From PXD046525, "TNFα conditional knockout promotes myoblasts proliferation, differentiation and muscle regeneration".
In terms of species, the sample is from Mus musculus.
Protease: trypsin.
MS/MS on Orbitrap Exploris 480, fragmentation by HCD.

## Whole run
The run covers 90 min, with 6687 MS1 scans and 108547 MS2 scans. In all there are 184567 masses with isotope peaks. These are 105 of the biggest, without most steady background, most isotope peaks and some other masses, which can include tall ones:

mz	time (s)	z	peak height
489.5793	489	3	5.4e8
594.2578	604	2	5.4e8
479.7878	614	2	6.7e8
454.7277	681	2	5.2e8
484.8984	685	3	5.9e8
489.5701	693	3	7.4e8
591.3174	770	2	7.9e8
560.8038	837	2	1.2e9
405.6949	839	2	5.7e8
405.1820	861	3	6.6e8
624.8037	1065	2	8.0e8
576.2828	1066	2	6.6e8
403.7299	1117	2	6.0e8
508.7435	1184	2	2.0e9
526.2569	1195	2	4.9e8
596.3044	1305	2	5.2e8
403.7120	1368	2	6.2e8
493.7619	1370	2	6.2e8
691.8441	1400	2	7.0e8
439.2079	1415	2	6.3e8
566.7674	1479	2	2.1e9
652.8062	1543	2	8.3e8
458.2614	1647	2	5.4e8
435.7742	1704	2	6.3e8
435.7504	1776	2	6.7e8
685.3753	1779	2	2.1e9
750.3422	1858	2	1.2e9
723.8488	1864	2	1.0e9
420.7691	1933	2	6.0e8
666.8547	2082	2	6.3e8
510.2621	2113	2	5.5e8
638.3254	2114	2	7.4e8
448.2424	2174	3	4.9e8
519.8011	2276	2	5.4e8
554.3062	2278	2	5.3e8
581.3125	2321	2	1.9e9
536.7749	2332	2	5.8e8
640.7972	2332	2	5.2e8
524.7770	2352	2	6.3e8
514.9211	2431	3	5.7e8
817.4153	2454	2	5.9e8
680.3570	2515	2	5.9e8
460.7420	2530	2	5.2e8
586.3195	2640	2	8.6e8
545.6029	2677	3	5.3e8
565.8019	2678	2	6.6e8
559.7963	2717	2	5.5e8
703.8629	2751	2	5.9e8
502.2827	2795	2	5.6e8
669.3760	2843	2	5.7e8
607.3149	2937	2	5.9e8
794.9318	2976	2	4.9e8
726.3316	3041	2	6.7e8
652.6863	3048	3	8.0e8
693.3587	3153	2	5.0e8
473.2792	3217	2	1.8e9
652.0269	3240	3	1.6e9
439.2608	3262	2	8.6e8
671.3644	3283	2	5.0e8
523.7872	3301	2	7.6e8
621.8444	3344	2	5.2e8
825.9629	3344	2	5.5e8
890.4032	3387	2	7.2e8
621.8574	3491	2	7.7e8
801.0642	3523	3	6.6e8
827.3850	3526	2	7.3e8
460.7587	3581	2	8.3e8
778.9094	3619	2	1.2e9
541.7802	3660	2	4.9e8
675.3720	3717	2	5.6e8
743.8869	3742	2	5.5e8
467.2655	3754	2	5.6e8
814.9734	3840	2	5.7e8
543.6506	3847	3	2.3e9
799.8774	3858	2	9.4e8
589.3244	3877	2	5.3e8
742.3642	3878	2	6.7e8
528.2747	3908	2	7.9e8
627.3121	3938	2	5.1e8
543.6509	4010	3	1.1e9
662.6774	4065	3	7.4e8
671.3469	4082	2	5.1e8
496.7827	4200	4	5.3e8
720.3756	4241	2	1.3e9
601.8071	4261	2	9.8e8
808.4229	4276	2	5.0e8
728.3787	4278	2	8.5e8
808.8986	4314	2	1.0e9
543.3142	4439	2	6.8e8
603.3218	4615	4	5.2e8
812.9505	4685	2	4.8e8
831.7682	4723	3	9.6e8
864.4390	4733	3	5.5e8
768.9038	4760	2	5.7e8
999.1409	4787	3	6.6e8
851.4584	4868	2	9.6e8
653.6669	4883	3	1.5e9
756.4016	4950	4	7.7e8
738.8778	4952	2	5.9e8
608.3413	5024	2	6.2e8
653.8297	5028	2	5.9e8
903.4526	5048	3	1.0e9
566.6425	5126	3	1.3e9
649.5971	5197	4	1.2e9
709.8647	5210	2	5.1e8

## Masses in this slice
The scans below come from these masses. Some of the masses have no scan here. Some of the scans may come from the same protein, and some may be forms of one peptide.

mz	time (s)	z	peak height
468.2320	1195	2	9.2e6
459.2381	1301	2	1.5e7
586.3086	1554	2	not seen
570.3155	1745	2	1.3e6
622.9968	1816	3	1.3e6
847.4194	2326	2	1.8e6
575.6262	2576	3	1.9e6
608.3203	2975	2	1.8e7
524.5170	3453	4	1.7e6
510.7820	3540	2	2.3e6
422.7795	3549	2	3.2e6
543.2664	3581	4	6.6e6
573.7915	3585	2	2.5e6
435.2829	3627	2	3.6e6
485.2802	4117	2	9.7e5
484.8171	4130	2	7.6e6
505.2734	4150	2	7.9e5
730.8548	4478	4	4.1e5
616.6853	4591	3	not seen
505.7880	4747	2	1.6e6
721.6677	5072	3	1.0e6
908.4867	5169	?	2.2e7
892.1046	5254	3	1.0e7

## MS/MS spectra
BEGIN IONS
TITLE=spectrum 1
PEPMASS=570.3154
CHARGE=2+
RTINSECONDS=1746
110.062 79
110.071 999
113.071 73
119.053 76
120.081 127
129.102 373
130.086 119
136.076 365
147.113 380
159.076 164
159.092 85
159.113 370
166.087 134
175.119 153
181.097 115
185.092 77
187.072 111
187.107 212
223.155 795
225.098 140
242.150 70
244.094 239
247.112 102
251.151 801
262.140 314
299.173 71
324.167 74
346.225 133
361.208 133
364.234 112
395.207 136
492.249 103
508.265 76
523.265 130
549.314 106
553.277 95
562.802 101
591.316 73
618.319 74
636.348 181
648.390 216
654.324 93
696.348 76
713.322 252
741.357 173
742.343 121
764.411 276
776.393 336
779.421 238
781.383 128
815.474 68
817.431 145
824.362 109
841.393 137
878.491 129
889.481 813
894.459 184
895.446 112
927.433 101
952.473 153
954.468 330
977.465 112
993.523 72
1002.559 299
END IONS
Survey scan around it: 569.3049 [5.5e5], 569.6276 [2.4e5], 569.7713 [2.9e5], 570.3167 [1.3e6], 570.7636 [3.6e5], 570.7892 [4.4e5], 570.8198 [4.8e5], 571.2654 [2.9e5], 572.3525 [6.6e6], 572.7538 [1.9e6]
Labelled peaks:
ion	m/z
imm. H	110.071
y1-H2O	129.102
y1-NH3	130.086
y1	147.113
a2	223.155
b2	251.151
y2	262.140
internal-IGQ	299.173
b3-H2O	346.225
y3	361.208
b3	364.234
y4	492.249
b5	549.314
y5	591.316
y7	776.393
b7	779.421
b8	878.491
y8	889.481
b9	993.523
y9	1002.559
Top hit: HLIGQVMVDK
Certainty: near certain
Alternative assignments: none
Protein: tRNA (guanine(37)-N(1))-methyltransferase (Trmt5, Q9D0C4)

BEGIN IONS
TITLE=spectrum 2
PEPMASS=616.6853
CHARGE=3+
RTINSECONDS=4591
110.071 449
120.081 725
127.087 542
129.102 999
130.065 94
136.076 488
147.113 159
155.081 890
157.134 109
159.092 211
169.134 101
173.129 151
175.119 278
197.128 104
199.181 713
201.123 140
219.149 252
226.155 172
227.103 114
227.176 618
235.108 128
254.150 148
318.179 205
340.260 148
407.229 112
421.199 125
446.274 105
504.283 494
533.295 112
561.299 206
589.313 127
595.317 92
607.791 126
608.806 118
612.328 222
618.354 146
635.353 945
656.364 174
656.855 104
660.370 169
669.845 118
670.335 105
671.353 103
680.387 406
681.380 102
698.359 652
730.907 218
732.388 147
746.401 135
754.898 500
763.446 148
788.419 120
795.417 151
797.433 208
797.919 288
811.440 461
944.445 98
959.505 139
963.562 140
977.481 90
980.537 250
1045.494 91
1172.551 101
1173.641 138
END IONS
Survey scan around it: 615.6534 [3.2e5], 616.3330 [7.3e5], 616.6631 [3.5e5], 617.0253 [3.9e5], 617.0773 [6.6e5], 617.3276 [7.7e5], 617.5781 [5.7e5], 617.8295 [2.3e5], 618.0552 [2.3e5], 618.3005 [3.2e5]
Labelled peaks:
ion	m/z
imm. F	120.081
y1	175.119
a2	199.181
b2	227.176
b3	340.260
y11^2	612.328
y12^2	669.845
y13^2	698.359
y14^2	754.898
y6	795.417
y15^2	811.440
y8	980.537
Top hit: LLLIGDSGVGKTC[Carbamidomethyl]VLFR
Certainty: near certain
Alternative assignments: none
Protein: Ras-related protein Rab-10 (Rab10, P61027) (or a close relative)

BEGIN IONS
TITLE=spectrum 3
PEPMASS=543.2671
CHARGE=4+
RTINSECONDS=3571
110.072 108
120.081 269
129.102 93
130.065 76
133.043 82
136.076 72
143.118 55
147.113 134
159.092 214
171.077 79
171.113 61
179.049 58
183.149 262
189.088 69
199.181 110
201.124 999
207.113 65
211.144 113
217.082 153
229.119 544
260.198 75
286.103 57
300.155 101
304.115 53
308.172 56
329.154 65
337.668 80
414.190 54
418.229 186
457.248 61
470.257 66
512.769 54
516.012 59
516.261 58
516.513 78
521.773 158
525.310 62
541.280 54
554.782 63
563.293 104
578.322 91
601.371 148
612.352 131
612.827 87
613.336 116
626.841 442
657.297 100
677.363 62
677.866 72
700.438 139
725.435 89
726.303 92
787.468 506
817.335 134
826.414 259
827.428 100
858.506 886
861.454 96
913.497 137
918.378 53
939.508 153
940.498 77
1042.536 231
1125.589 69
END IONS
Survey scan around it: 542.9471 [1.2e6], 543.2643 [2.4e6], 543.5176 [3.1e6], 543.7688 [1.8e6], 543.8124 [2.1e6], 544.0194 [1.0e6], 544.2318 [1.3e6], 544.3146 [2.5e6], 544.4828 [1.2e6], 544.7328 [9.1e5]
Labelled peaks:
ion	m/z
imm. H	110.072
imm. F	120.081
y1-H2O	129.102
imm. C(cam)	133.043
a2	143.118
y1	147.113
b2	171.113
y2	260.198
internal-IEG	300.155
b3	308.172
b6^2	329.154
y11^3	418.229
y8^2	457.248
y9-H2O^2	512.769
y9^2	521.773
y4	525.310
y10^2	578.322
y5	612.352
y11^2	626.841
b6	657.297
y12^2	677.363
y12^2 iso1	677.866
y6	725.435
b7	817.335
y8	913.497
b8	918.378
y9	1042.536
Top hit: VAHSFN[Deamidated]C[Carbamidomethyl]TPIEGMLSHQLK
Certainty: very likely
Alternative assignments: none
Protein: Proliferation-associated protein 2G4 (Pa2g4, P50580)

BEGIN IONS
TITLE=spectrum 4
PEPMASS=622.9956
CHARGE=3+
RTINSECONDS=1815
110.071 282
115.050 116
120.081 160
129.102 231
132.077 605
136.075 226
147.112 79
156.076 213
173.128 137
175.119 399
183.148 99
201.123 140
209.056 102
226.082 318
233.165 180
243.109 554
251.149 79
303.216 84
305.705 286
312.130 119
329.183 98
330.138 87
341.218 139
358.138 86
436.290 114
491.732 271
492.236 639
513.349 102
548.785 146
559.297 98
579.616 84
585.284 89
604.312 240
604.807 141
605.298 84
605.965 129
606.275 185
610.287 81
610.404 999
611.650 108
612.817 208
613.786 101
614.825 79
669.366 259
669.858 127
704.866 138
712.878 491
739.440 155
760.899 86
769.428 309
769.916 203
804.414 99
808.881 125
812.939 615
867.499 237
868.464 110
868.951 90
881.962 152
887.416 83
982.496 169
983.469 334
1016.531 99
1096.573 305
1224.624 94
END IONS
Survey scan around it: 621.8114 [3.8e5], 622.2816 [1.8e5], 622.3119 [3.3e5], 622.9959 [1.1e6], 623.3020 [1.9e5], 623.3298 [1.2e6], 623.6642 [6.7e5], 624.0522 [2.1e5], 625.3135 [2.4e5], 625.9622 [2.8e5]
Labelled peaks:
ion	m/z
internal-SL-CO	173.128
y1	175.119
internal-SL	201.123
b2-NH3	226.082
b2	243.109
y2	303.216
y5^2	305.705
b3-H2O	312.130
internal-QSL	329.183
b3	330.138
internal-QND	358.138
internal-PPLK	436.290
y4	513.349
y9^2	548.785
y10-NH3^2	604.312
y5	610.404
y10^2	612.817
y11^2	669.366
y12^2	712.878
y6	739.440
y13-NH3^2	760.899
y13^2	769.428
y14-NH3^2	804.414
y14^2	812.939
y7	867.499
y15-NH3^2	868.464
y9	1096.573
y10	1224.624
Top hit: NQSLSLQNDQEPPLKR
Certainty: near certain
Alternative assignments: none
Protein: tRNA (guanine(37)-N(1))-methyltransferase (Trmt5, Q9D0C4)

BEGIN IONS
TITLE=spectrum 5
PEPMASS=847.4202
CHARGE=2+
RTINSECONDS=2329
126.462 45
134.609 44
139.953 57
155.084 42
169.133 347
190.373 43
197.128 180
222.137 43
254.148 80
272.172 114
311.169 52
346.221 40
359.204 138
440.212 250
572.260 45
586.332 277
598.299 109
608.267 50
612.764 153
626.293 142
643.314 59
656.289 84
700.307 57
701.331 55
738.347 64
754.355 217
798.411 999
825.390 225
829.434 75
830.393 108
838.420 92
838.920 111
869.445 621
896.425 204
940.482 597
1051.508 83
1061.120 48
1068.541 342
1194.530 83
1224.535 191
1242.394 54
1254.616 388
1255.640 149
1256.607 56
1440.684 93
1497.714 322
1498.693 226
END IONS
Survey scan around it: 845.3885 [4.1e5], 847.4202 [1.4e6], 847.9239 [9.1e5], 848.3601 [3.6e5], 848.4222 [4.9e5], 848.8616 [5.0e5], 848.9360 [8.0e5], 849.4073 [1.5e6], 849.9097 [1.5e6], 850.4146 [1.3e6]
Labelled peaks:
ion	m/z
a2	169.133
b2	197.128
b3	254.148
y2	272.172
b4	311.169
y3	359.204
b5	440.212
y6	586.332
a6	598.299
b6	626.293
b7	754.355
y8	798.411
b8	825.390
p-H2O^2	838.420
p-H2O^2 iso1	838.920
y9	869.445
b9	896.425
y10	940.482
y11-NH3	1051.508
y11	1068.541
y12	1254.616
y14	1440.684
y15	1497.714
Top hit: PVGGEWQAAPDGAVSPR
Certainty: near certain
Alternative assignments: none
Protein: tRNA (guanine-N(7)-)-methyltransferase non-catalytic subunit WDR4 (Wdr4, Q9EP82)

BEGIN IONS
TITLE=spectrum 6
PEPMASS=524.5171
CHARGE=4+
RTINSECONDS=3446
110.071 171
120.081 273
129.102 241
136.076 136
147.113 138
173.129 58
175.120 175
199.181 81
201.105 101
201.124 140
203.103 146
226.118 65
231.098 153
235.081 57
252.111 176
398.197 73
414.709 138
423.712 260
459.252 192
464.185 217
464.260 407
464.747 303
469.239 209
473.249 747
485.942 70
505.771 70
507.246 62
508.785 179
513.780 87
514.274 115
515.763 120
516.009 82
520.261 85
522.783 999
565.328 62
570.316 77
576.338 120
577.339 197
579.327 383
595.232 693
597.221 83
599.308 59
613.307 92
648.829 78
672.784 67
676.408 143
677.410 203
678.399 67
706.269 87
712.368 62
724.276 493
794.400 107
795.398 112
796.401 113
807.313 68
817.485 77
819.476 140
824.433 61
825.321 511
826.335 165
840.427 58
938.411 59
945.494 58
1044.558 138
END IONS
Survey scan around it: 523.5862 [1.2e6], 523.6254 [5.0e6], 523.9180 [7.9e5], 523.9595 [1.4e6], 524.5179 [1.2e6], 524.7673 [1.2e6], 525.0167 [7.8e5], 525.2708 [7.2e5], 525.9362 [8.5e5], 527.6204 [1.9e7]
Labelled peaks:
ion	m/z
imm. H	110.071
y1	175.120
internal-TE-CO	203.103
internal-TE	231.098
b2-NH3	235.081
b2	252.111
b8-H2O^2	414.709
b8^2	423.712
y3	464.185
b9^2	473.249
b10-H2O^2	513.780
b10-NH3^2	514.274
p-NH3^4	520.261
b10^2	522.783
b11-H2O^2	570.316
b11^2	579.327
y4	595.232
y5-H2O	706.269
y5	724.276
y6-H2O	807.313
y6	825.321
y7	938.411
b9	945.494
b10	1044.558
Top hit: NHGVLHTSVVLLTEMC[Carbamidomethyl]ER
Certainty: near certain
Alternative assignments: none
Protein: AP-1 complex subunit gamma-1 (Ap1g1, P22892)

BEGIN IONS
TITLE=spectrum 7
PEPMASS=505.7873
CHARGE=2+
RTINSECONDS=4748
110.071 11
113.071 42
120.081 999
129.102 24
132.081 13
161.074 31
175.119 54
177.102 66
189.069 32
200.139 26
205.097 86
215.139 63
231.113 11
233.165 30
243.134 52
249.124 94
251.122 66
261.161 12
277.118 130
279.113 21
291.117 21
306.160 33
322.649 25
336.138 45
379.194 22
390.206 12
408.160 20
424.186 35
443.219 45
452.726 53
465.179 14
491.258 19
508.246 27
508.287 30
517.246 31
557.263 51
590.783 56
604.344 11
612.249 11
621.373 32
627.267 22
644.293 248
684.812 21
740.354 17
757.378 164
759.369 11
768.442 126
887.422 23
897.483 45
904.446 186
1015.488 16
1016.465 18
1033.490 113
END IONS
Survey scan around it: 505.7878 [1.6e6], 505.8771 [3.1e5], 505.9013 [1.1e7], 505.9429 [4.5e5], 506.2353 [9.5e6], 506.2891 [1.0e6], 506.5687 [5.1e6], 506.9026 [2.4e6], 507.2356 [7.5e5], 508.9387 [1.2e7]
Labelled peaks:
ion	m/z
imm. F	120.081
y1	175.119
a2	215.139
internal-FL-CO	233.165
b2	243.134
internal-EF-CO	249.124
internal-FL	261.161
internal-EF	277.118
b3	390.206
y4-NH3	491.258
y4	508.287
y5-NH3	604.344
y5	621.373
y6	768.442
y7	897.483
Top hit: IEFLSVFR
Certainty: very likely
Alternative assignments: none
Protein: tRNA (guanine(37)-N(1))-methyltransferase (Trmt5, Q9D0C4)

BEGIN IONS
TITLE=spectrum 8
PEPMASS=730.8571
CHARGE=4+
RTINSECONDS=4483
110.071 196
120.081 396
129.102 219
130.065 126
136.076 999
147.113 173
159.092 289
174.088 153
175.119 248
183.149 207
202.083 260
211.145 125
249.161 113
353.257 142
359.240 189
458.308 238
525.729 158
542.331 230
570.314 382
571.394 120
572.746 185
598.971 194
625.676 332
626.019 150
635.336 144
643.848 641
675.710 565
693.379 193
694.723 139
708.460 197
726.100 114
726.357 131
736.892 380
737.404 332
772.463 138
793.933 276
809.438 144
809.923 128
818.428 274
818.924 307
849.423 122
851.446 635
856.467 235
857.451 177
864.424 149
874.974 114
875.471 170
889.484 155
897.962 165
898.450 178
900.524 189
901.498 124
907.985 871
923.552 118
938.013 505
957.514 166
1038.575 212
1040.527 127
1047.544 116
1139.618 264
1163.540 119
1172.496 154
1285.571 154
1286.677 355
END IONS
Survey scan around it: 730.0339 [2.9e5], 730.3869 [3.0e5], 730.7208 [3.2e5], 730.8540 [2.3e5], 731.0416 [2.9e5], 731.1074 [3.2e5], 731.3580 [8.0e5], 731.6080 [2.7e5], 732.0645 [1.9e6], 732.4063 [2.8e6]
Labelled peaks:
ion	m/z
imm. H	110.071
imm. F	120.081
imm. Y	136.076
a2	174.088
y1	175.119
b2	202.083
y3	359.240
y4	458.308
y10^2	570.314
y5	571.394
y11-NH3^2	635.336
y11^2	643.848
y12^2	693.379
y6	708.460
p-H2O^4	726.357
y13^2	736.892
y14-H2O^2	809.438
y14-NH3^2	809.923
y14^2	818.428
y14^2 iso1	818.924
y15^2	874.974
y15^2 iso1	875.471
y8	923.552
y9	1038.575
y10	1139.618
b10	1172.496
b11	1285.571
y11	1286.677
Top hit: NSEGQYHC[Carbamidomethyl]PVLYSVFTDNTHIVAIR
Certainty: near certain
Alternative assignments: none
Protein: RING-type E3 ubiquitin-protein ligase PPIL2 (Ppil2, Q9D787)

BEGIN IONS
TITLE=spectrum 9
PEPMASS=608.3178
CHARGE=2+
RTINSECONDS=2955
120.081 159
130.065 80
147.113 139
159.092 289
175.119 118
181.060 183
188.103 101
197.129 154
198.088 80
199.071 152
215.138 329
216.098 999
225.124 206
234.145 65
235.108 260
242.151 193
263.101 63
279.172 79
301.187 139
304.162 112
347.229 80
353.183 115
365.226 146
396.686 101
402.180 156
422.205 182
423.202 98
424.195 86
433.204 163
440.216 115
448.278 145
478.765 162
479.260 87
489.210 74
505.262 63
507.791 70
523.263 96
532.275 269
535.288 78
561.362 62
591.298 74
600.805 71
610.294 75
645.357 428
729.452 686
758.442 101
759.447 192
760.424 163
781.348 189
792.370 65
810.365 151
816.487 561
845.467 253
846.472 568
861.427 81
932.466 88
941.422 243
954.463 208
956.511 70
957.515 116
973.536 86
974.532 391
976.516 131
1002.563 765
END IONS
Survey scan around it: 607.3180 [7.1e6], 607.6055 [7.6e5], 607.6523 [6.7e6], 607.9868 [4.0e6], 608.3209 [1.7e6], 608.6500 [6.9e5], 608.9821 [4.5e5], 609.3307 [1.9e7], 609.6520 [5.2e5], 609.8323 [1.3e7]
Labelled peaks: none made
Top hit: no confident match
Part of the spectrum fits: HSQAVEELADQLEQTK (3+, m/z 609.30): y1 147.113, b4 424.195, y4 505.262, b5 523.263, b7 781.348, y7 861.427, y8 932.466

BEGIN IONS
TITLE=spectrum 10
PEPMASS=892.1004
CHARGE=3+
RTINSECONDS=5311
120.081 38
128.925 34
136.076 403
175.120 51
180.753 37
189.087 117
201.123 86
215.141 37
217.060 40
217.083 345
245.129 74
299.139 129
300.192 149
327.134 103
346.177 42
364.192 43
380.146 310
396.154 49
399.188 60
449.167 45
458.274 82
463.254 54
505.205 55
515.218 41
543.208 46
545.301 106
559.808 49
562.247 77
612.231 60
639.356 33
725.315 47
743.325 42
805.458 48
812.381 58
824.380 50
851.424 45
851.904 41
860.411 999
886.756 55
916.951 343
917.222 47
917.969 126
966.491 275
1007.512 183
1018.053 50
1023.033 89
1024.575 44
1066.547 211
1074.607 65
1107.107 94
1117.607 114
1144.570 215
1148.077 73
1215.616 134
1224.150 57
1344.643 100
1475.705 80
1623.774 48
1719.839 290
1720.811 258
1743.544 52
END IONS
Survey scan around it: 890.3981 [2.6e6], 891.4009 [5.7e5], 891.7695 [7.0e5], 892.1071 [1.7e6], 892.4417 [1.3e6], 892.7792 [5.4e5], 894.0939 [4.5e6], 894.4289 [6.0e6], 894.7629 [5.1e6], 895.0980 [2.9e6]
Labelled peaks:
ion	m/z
imm. F	120.081
imm. Y	136.076
y1	175.120
a2	189.087
internal-SI	201.123
b2	217.083
internal-PF	245.129
internal-YY-CO	299.139
internal-SIV	300.192
internal-YY	327.134
b3	380.146
y4	458.274
internal-YSIV	463.254
a4	515.218
b4	543.208
y5	545.301
b5-H2O	612.231
b6-H2O	725.315
b6	743.325
y7	805.458
b7-H2O	824.380
y15-NH3^2	851.904
y15^2	860.411
y16^2	916.951
y17^2	966.491
y9	1007.512
y18^2	1023.033
y19^2	1066.547
y10	1144.570
y20^2	1148.077
y11	1215.616
y12	1344.643
y13	1475.705
y15	1719.839
Top hit: SEYYSIVLPFMEAHSDLFSPSVR
Certainty: near certain
Alternative assignments: none
Protein: N-lysine methyltransferase SETD6 (Setd6, Q9CWY3)

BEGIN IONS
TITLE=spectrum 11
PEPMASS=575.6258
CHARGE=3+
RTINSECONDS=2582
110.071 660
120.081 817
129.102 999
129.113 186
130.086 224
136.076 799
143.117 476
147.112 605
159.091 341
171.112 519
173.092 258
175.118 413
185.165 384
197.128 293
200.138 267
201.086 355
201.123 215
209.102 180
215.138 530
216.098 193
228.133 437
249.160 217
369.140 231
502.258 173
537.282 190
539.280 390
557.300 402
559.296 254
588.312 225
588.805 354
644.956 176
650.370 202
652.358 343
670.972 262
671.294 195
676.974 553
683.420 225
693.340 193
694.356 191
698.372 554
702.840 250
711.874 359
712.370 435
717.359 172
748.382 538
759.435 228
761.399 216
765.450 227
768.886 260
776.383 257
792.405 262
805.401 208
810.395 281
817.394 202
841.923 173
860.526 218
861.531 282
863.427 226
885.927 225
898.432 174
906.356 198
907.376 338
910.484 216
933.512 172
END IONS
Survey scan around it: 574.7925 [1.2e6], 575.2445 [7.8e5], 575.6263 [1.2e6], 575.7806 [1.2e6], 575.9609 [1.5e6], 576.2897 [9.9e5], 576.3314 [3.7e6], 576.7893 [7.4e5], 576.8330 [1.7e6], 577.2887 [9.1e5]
Labelled peaks: none made
Top hit: unidentified

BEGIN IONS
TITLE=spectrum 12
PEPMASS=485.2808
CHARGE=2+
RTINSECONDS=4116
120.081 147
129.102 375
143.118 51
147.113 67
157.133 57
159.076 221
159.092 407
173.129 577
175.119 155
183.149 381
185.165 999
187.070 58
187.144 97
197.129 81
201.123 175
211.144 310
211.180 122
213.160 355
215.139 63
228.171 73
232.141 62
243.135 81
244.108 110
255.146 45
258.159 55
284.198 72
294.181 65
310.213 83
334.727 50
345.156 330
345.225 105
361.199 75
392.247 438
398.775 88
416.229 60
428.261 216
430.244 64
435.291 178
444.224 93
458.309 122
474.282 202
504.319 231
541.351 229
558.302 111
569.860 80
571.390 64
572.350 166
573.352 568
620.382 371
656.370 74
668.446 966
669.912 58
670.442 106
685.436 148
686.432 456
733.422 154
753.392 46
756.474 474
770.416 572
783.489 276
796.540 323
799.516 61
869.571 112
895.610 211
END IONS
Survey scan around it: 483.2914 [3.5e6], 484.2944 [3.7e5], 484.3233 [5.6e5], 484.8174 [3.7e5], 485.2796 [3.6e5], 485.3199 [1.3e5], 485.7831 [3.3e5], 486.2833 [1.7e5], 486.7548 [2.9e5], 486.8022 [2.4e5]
Labelled peaks:
ion	m/z
a2	159.076
imm. W	159.092
y1	175.119
b2	187.070
internal-PLV	310.213
y2	361.199
y6^2	392.247
y3	474.282
y4	573.352
y5	686.432
y6	783.489
Top hit: DAPLVLWR
Certainty: near certain
Alternative assignments: none
Protein: tRNA (guanine-N(7)-)-methyltransferase non-catalytic subunit WDR4 (Wdr4, Q9EP82)

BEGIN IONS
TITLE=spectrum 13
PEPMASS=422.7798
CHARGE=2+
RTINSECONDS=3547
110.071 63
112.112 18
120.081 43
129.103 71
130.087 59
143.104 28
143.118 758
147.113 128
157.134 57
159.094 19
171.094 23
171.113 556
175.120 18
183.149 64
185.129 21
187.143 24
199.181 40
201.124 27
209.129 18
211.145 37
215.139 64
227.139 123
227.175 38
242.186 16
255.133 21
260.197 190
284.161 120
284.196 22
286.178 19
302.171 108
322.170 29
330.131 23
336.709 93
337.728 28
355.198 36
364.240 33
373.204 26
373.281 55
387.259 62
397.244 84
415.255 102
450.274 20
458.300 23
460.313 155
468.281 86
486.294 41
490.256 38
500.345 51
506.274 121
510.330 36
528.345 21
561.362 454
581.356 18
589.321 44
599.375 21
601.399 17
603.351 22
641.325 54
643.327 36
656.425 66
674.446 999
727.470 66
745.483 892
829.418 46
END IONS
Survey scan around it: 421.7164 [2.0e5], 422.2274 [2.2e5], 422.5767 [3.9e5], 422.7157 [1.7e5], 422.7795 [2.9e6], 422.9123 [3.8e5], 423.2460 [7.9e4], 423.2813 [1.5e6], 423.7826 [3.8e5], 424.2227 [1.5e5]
Labelled peaks:
ion	m/z
y1-H2O	129.103
y1-NH3	130.087
a2	143.118
y1	147.113
internal-AL-CO	157.134
b2	171.113
internal-AL	185.129
internal-LT-CO	187.143
internal-LL-CO	199.181
internal-SL	201.124
internal-LT	215.139
internal-LL	227.175
y2-H2O	242.186
y2	260.197
internal-LTS-H2O	284.161
b3	284.196
internal-ALT	286.178
internal-LTS	302.171
y6^2	337.728
y7-H2O^2	364.240
y3	373.281
internal-LTSL	415.255
y4	460.313
y5	561.362
y6	674.446
y7-H2O	727.470
y7	745.483
Top hit: VALTSLLK
Certainty: near certain
Alternative assignments: none
Protein: AP-1 complex subunit gamma-1 (Ap1g1, P22892)

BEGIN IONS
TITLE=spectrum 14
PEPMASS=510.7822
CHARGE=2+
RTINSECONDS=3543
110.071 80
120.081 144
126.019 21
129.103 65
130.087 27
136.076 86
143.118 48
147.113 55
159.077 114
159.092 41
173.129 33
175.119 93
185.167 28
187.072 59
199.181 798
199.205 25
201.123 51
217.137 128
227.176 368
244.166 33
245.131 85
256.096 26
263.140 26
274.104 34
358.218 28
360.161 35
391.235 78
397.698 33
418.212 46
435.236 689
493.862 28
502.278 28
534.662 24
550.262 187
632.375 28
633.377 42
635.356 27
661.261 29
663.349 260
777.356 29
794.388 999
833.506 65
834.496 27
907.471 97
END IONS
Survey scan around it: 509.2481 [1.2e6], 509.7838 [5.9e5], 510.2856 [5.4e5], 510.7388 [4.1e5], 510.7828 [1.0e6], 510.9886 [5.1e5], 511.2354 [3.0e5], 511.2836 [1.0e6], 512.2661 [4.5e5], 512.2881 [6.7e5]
Labelled peaks:
ion	m/z
imm. Y	136.076
y1	175.119
a2	199.181
internal-IM-CO	217.137
b2	227.176
internal-IM	245.131
b3	358.218
internal-MLD	360.161
y6^2	397.698
y3-NH3	418.212
y3	435.236
y4	550.262
y5	663.349
y6-NH3	777.356
y6	794.388
y7	907.471
Top hit: LIMLDPYR
Certainty: near certain
Alternative assignments: none
Protein: tRNA (guanine(37)-N(1))-methyltransferase (Trmt5, Q9D0C4)

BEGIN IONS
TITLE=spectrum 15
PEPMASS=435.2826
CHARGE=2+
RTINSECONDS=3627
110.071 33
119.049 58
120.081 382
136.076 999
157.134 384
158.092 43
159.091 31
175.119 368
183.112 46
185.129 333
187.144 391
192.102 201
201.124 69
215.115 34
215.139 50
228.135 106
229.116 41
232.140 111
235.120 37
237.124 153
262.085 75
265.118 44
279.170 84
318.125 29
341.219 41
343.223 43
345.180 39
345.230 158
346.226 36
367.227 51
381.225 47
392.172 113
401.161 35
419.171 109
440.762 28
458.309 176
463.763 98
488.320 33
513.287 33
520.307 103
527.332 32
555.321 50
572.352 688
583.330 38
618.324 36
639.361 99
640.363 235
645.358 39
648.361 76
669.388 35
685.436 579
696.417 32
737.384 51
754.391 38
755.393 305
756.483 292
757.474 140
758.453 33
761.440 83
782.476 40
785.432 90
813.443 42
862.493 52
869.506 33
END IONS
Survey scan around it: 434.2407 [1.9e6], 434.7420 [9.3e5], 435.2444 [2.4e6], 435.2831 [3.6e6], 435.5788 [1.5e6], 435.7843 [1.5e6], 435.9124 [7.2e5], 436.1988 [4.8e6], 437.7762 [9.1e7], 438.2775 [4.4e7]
Labelled peaks:
ion	m/z
a2	157.134
y1-NH3	158.092
y1	175.119
b2	185.129
y2-NH3	215.115
y2	232.140
internal-INI	341.219
y6^2	343.223
y4	458.309
y5-NH3	555.321
y5	572.352
y6	685.436
Top hit: LAINILGR
Certainty: near certain
Alternative assignments: none
Protein: AP-1 complex subunit gamma-1 (Ap1g1, P22892)

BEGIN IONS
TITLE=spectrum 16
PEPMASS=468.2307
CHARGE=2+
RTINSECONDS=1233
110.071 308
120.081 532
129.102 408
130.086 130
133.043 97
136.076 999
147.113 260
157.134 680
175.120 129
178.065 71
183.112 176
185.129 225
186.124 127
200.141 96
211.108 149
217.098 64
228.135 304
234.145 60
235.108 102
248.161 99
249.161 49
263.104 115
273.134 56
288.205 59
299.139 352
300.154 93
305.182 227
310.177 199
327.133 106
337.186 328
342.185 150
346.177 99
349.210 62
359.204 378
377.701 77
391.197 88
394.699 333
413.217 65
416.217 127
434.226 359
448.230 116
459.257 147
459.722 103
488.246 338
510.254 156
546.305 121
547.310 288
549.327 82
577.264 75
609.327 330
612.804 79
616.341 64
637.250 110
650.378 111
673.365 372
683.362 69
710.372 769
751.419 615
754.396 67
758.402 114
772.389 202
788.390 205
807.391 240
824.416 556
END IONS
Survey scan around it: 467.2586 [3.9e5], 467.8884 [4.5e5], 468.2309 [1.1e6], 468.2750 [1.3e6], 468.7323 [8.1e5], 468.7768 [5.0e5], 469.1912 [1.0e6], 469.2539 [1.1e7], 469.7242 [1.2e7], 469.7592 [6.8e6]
Labelled peaks:
ion	m/z
y1-H2O	129.102
y1-NH3	130.086
imm. Y	136.076
y1	147.113
a2	299.139
internal-VAE	300.154
y2	310.177
b2	327.133
p-NH3^2	459.722
y4	510.254
y5	609.327
y6	772.389
Top hit: YYVAEYK
Certainty: very likely
Alternative assignments: none
Protein: NADH dehydrogenase [ubiquinone] 1 alpha subcomplex assembly factor 2 (Ndufaf2, Q59J78)

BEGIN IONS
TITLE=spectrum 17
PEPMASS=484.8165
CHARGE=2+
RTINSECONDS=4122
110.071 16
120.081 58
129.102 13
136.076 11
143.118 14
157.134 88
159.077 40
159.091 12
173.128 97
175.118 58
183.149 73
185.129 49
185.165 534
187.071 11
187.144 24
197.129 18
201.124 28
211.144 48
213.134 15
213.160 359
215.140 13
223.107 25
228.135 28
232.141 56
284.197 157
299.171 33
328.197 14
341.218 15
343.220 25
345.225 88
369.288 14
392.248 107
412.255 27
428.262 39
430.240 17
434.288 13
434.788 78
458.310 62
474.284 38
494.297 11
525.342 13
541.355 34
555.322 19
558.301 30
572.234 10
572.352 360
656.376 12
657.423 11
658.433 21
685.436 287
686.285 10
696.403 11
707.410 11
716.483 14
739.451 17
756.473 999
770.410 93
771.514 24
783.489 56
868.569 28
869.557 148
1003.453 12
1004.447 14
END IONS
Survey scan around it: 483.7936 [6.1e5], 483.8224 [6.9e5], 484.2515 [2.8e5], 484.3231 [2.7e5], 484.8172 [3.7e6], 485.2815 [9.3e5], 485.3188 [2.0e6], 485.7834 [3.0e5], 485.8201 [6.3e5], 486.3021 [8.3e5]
Against scan 15, this peptide measures about 99.07 Da heavier. Shared peaks include that scan's y1, y2, y4, y5, y6 and y6^2. Moved by the same mass: that scan's b2 to 284.197 (b3 here).
Labelled peaks:
ion	m/z
internal-LA-CO	157.134
y1	175.118
internal-LA	185.129
a2	185.165
b2	213.160
internal-IN	228.135
y2	232.141
b3	284.197
internal-AIN	299.171
y3-NH3	328.197
internal-INI	341.218
y6^2	343.220
y3	345.225
internal-LAIN	412.255
y4	458.310
b5-NH3	494.297
y5-NH3	555.322
y5	572.352
y6	685.436
y7-NH3	739.451
y7	756.473
y8	869.557
Top hit: VLAINILGR
Certainty: near certain
Alternative assignments: none
Protein: AP-1 complex subunit gamma-1 (Ap1g1, P22892)

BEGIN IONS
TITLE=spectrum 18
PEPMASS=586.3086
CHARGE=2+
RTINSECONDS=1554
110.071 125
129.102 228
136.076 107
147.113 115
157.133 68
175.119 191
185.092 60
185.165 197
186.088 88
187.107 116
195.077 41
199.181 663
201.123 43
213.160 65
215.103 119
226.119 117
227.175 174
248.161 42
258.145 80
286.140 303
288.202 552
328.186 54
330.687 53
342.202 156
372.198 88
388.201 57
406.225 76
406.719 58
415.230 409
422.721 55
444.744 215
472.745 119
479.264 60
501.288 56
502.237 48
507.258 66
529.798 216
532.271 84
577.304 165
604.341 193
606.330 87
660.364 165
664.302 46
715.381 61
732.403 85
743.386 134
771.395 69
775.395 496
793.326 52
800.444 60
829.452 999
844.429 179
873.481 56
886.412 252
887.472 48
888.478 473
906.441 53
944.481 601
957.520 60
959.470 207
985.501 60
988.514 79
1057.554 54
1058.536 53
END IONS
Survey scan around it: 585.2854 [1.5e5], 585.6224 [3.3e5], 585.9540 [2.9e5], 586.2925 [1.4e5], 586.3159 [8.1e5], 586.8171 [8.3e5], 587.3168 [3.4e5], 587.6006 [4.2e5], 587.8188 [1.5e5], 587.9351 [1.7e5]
Labelled peaks:
ion	m/z
imm. H	110.071
y1-H2O	129.102
y1	147.113
a2	187.107
b2	215.103
y2	248.161
b3	328.186
y6^2	372.198
y7^2	422.721
y8^2	479.264
y4	507.258
p-H2O^2	577.304
y5	606.330
y6	743.386
y7	844.429
b8-H2O	906.441
y8	957.520
Top hit: DVITHVVC[Carbamidomethyl]TK
Certainty: very likely
Alternative assignments: none
Protein: Peptidylprolyl isomerase domain and WD repeat-containing protein 1 (Ppwd1, Q8CEC6)
Likely also present: LIDPQTQVTR (2+, m/z 585.83): y1 175.119, b2 227.175, b3 342.202, y5 604.341, y6 732.403, y7 829.452, y8 944.481

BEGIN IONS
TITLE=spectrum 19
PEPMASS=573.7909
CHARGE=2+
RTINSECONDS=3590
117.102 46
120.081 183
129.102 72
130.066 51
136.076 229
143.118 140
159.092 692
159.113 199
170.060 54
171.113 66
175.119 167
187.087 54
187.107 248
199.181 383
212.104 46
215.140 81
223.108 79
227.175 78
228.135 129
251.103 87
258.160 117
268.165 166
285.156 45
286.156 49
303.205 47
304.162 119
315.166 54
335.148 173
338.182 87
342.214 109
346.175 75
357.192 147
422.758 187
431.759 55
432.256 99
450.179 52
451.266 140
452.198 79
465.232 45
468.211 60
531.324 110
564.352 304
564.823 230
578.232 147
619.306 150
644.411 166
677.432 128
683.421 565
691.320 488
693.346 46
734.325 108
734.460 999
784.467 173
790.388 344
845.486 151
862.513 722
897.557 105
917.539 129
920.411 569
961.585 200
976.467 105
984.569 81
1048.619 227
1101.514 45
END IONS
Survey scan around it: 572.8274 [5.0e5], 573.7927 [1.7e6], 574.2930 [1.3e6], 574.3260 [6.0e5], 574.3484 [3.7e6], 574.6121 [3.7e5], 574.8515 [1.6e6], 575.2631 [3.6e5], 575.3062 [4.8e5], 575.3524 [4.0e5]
Labelled peaks:
ion	m/z
a2	143.118
imm. W	159.092
b2	171.113
y1	175.119
y2	335.148
b3	357.192
y3	450.179
y4	578.232
y5	691.320
y6	790.388
y7	976.467
Top hit: GLWVLQDC[Carbamidomethyl]R
Certainty: near certain
Alternative assignments: none
Protein: tRNA (guanine-N(7)-)-methyltransferase non-catalytic subunit WDR4 (Wdr4, Q9EP82)

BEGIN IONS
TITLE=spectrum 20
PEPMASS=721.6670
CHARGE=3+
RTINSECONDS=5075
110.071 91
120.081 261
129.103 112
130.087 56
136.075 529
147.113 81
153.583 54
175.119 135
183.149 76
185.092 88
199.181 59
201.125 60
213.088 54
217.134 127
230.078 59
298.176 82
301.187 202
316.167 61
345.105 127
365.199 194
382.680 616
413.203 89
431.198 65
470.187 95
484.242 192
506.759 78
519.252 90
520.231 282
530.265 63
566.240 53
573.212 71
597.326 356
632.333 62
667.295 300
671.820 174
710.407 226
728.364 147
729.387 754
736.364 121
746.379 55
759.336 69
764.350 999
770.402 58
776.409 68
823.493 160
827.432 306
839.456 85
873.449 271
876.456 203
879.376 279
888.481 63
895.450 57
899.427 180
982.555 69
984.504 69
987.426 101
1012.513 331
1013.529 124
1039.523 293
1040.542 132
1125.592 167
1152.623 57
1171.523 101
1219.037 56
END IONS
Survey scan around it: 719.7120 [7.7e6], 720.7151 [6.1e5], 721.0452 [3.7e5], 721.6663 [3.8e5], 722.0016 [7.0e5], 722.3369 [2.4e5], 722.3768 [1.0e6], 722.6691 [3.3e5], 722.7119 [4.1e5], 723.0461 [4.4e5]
Labelled peaks:
ion	m/z
imm. F	120.081
y1	175.119
a2	185.092
b2	213.088
internal-GGD	230.078
a3	298.176
internal-PFA	316.167
internal-GGDD	345.105
y6^2	382.680
b4	413.203
y4	520.231
y5	667.295
b7	728.364
y6	764.350
b8	827.432
y7	879.376
b12	1171.523
Top hit: DPLSPFAVGGDDLDPFGC[Carbamidomethyl]QR
Certainty: near certain
Alternative assignments: none
Protein: Proteasome inhibitor PI31 subunit (Psmf1, Q8BHL8)

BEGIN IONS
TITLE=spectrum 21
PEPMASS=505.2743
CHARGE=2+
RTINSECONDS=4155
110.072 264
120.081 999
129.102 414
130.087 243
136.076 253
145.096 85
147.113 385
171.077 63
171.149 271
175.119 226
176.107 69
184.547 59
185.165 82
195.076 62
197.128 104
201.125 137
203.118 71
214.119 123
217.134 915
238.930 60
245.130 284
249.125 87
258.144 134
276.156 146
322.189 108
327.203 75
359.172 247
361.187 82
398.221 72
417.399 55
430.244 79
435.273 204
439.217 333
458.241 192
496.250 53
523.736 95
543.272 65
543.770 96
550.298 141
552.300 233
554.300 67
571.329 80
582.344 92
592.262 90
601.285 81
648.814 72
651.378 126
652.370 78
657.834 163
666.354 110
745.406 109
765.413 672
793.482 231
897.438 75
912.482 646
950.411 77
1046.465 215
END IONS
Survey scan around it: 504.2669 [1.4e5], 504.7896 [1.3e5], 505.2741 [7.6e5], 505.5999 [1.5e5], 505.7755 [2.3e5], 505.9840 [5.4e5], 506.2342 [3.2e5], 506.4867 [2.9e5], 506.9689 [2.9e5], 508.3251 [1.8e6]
Labelled peaks:
ion	m/z
imm. F	120.081
y1-H2O	129.102
y1-NH3	130.087
imm. Y	136.076
y1	147.113
internal-NV	214.119
a2	217.134
b2	245.130
y2-H2O	258.144
y2	276.156
internal-NVL	327.203
b3	359.172
internal-FNV	361.187
a4	430.244
y3	439.217
b4	458.241
y4	552.300
b5-NH3	554.300
b5	571.329
y5	651.378
y6	765.413
y7	912.482
Top hit: PFNVLYEK
Certainty: near certain
Alternative assignments: none
Protein: Proliferation-associated protein 2G4 (Pa2g4, P50580)

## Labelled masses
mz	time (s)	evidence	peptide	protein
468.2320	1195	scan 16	YYVAEYK	Ndufaf2
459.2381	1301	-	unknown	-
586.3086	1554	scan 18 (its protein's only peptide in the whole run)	DVITHVVC[Carbamidomethyl]TK	Ppwd1 (rests on one peptide)
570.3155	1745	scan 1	HLIGQVMVDK	Trmt5
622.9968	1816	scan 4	NQSLSLQNDQEPPLKR	Trmt5
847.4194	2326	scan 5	PVGGEWQAAPDGAVSPR	Wdr4
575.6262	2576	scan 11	unknown	-
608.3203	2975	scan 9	unknown	-
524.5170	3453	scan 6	NHGVLHTSVVLLTEMC[Carbamidomethyl]ER	Ap1g1
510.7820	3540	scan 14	LIMLDPYR	Trmt5
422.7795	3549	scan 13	VALTSLLK	Ap1g1
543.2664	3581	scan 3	VAHSFN[Deamidated]C[Carbamidomethyl]TPIEGMLSHQLK	Pa2g4
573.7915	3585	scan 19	GLWVLQDC[Carbamidomethyl]R	Wdr4
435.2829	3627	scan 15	LAINILGR	Ap1g1
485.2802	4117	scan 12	DAPLVLWR	Wdr4
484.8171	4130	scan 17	VLAINILGR	Ap1g1
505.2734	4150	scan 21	PFNVLYEK	Pa2g4
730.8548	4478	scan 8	NSEGQYHC[Carbamidomethyl]PVLYSVFTDNTHIVAIR	Ppil2
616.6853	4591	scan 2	LLLIGDSGVGKTC[Carbamidomethyl]VLFR	Rab10 (or a close relative)
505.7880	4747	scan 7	IEFLSVFR	Trmt5
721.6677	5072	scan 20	DPLSPFAVGGDDLDPFGC[Carbamidomethyl]QR	Psmf1
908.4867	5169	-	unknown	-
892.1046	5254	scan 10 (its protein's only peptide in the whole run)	SEYYSIVLPFMEAHSDLFSPSVR	Setd6 (rests on one peptide)

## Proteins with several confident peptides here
- Scans 1, 4, 7 and 14: 4 peptides of tRNA (guanine(37)-N(1))-methyltransferase (Trmt5, Q9D0C4). These scans cover residues 130-137, 213-222, 386-393 and 469-484 of its 501 residues.
- Scans 3 and 21: 2 peptides of Proliferation-associated protein 2G4 (Pa2g4, P50580). These scans cover residues 173-191 and 304-311 of its 394 residues.
- Scans 5, 12 and 19: 3 peptides of tRNA (guanine-N(7)-)-methyltransferase non-catalytic subunit WDR4 (Wdr4, Q9EP82). These scans cover residues 304-337 of its 413 residues.
- Scans 6, 13, 15 and 17: 4 peptides of AP-1 complex subunit gamma-1 (Ap1g1, P22892). These scans cover residues 187-204, 307-315 and 327-334 of its 822 residues.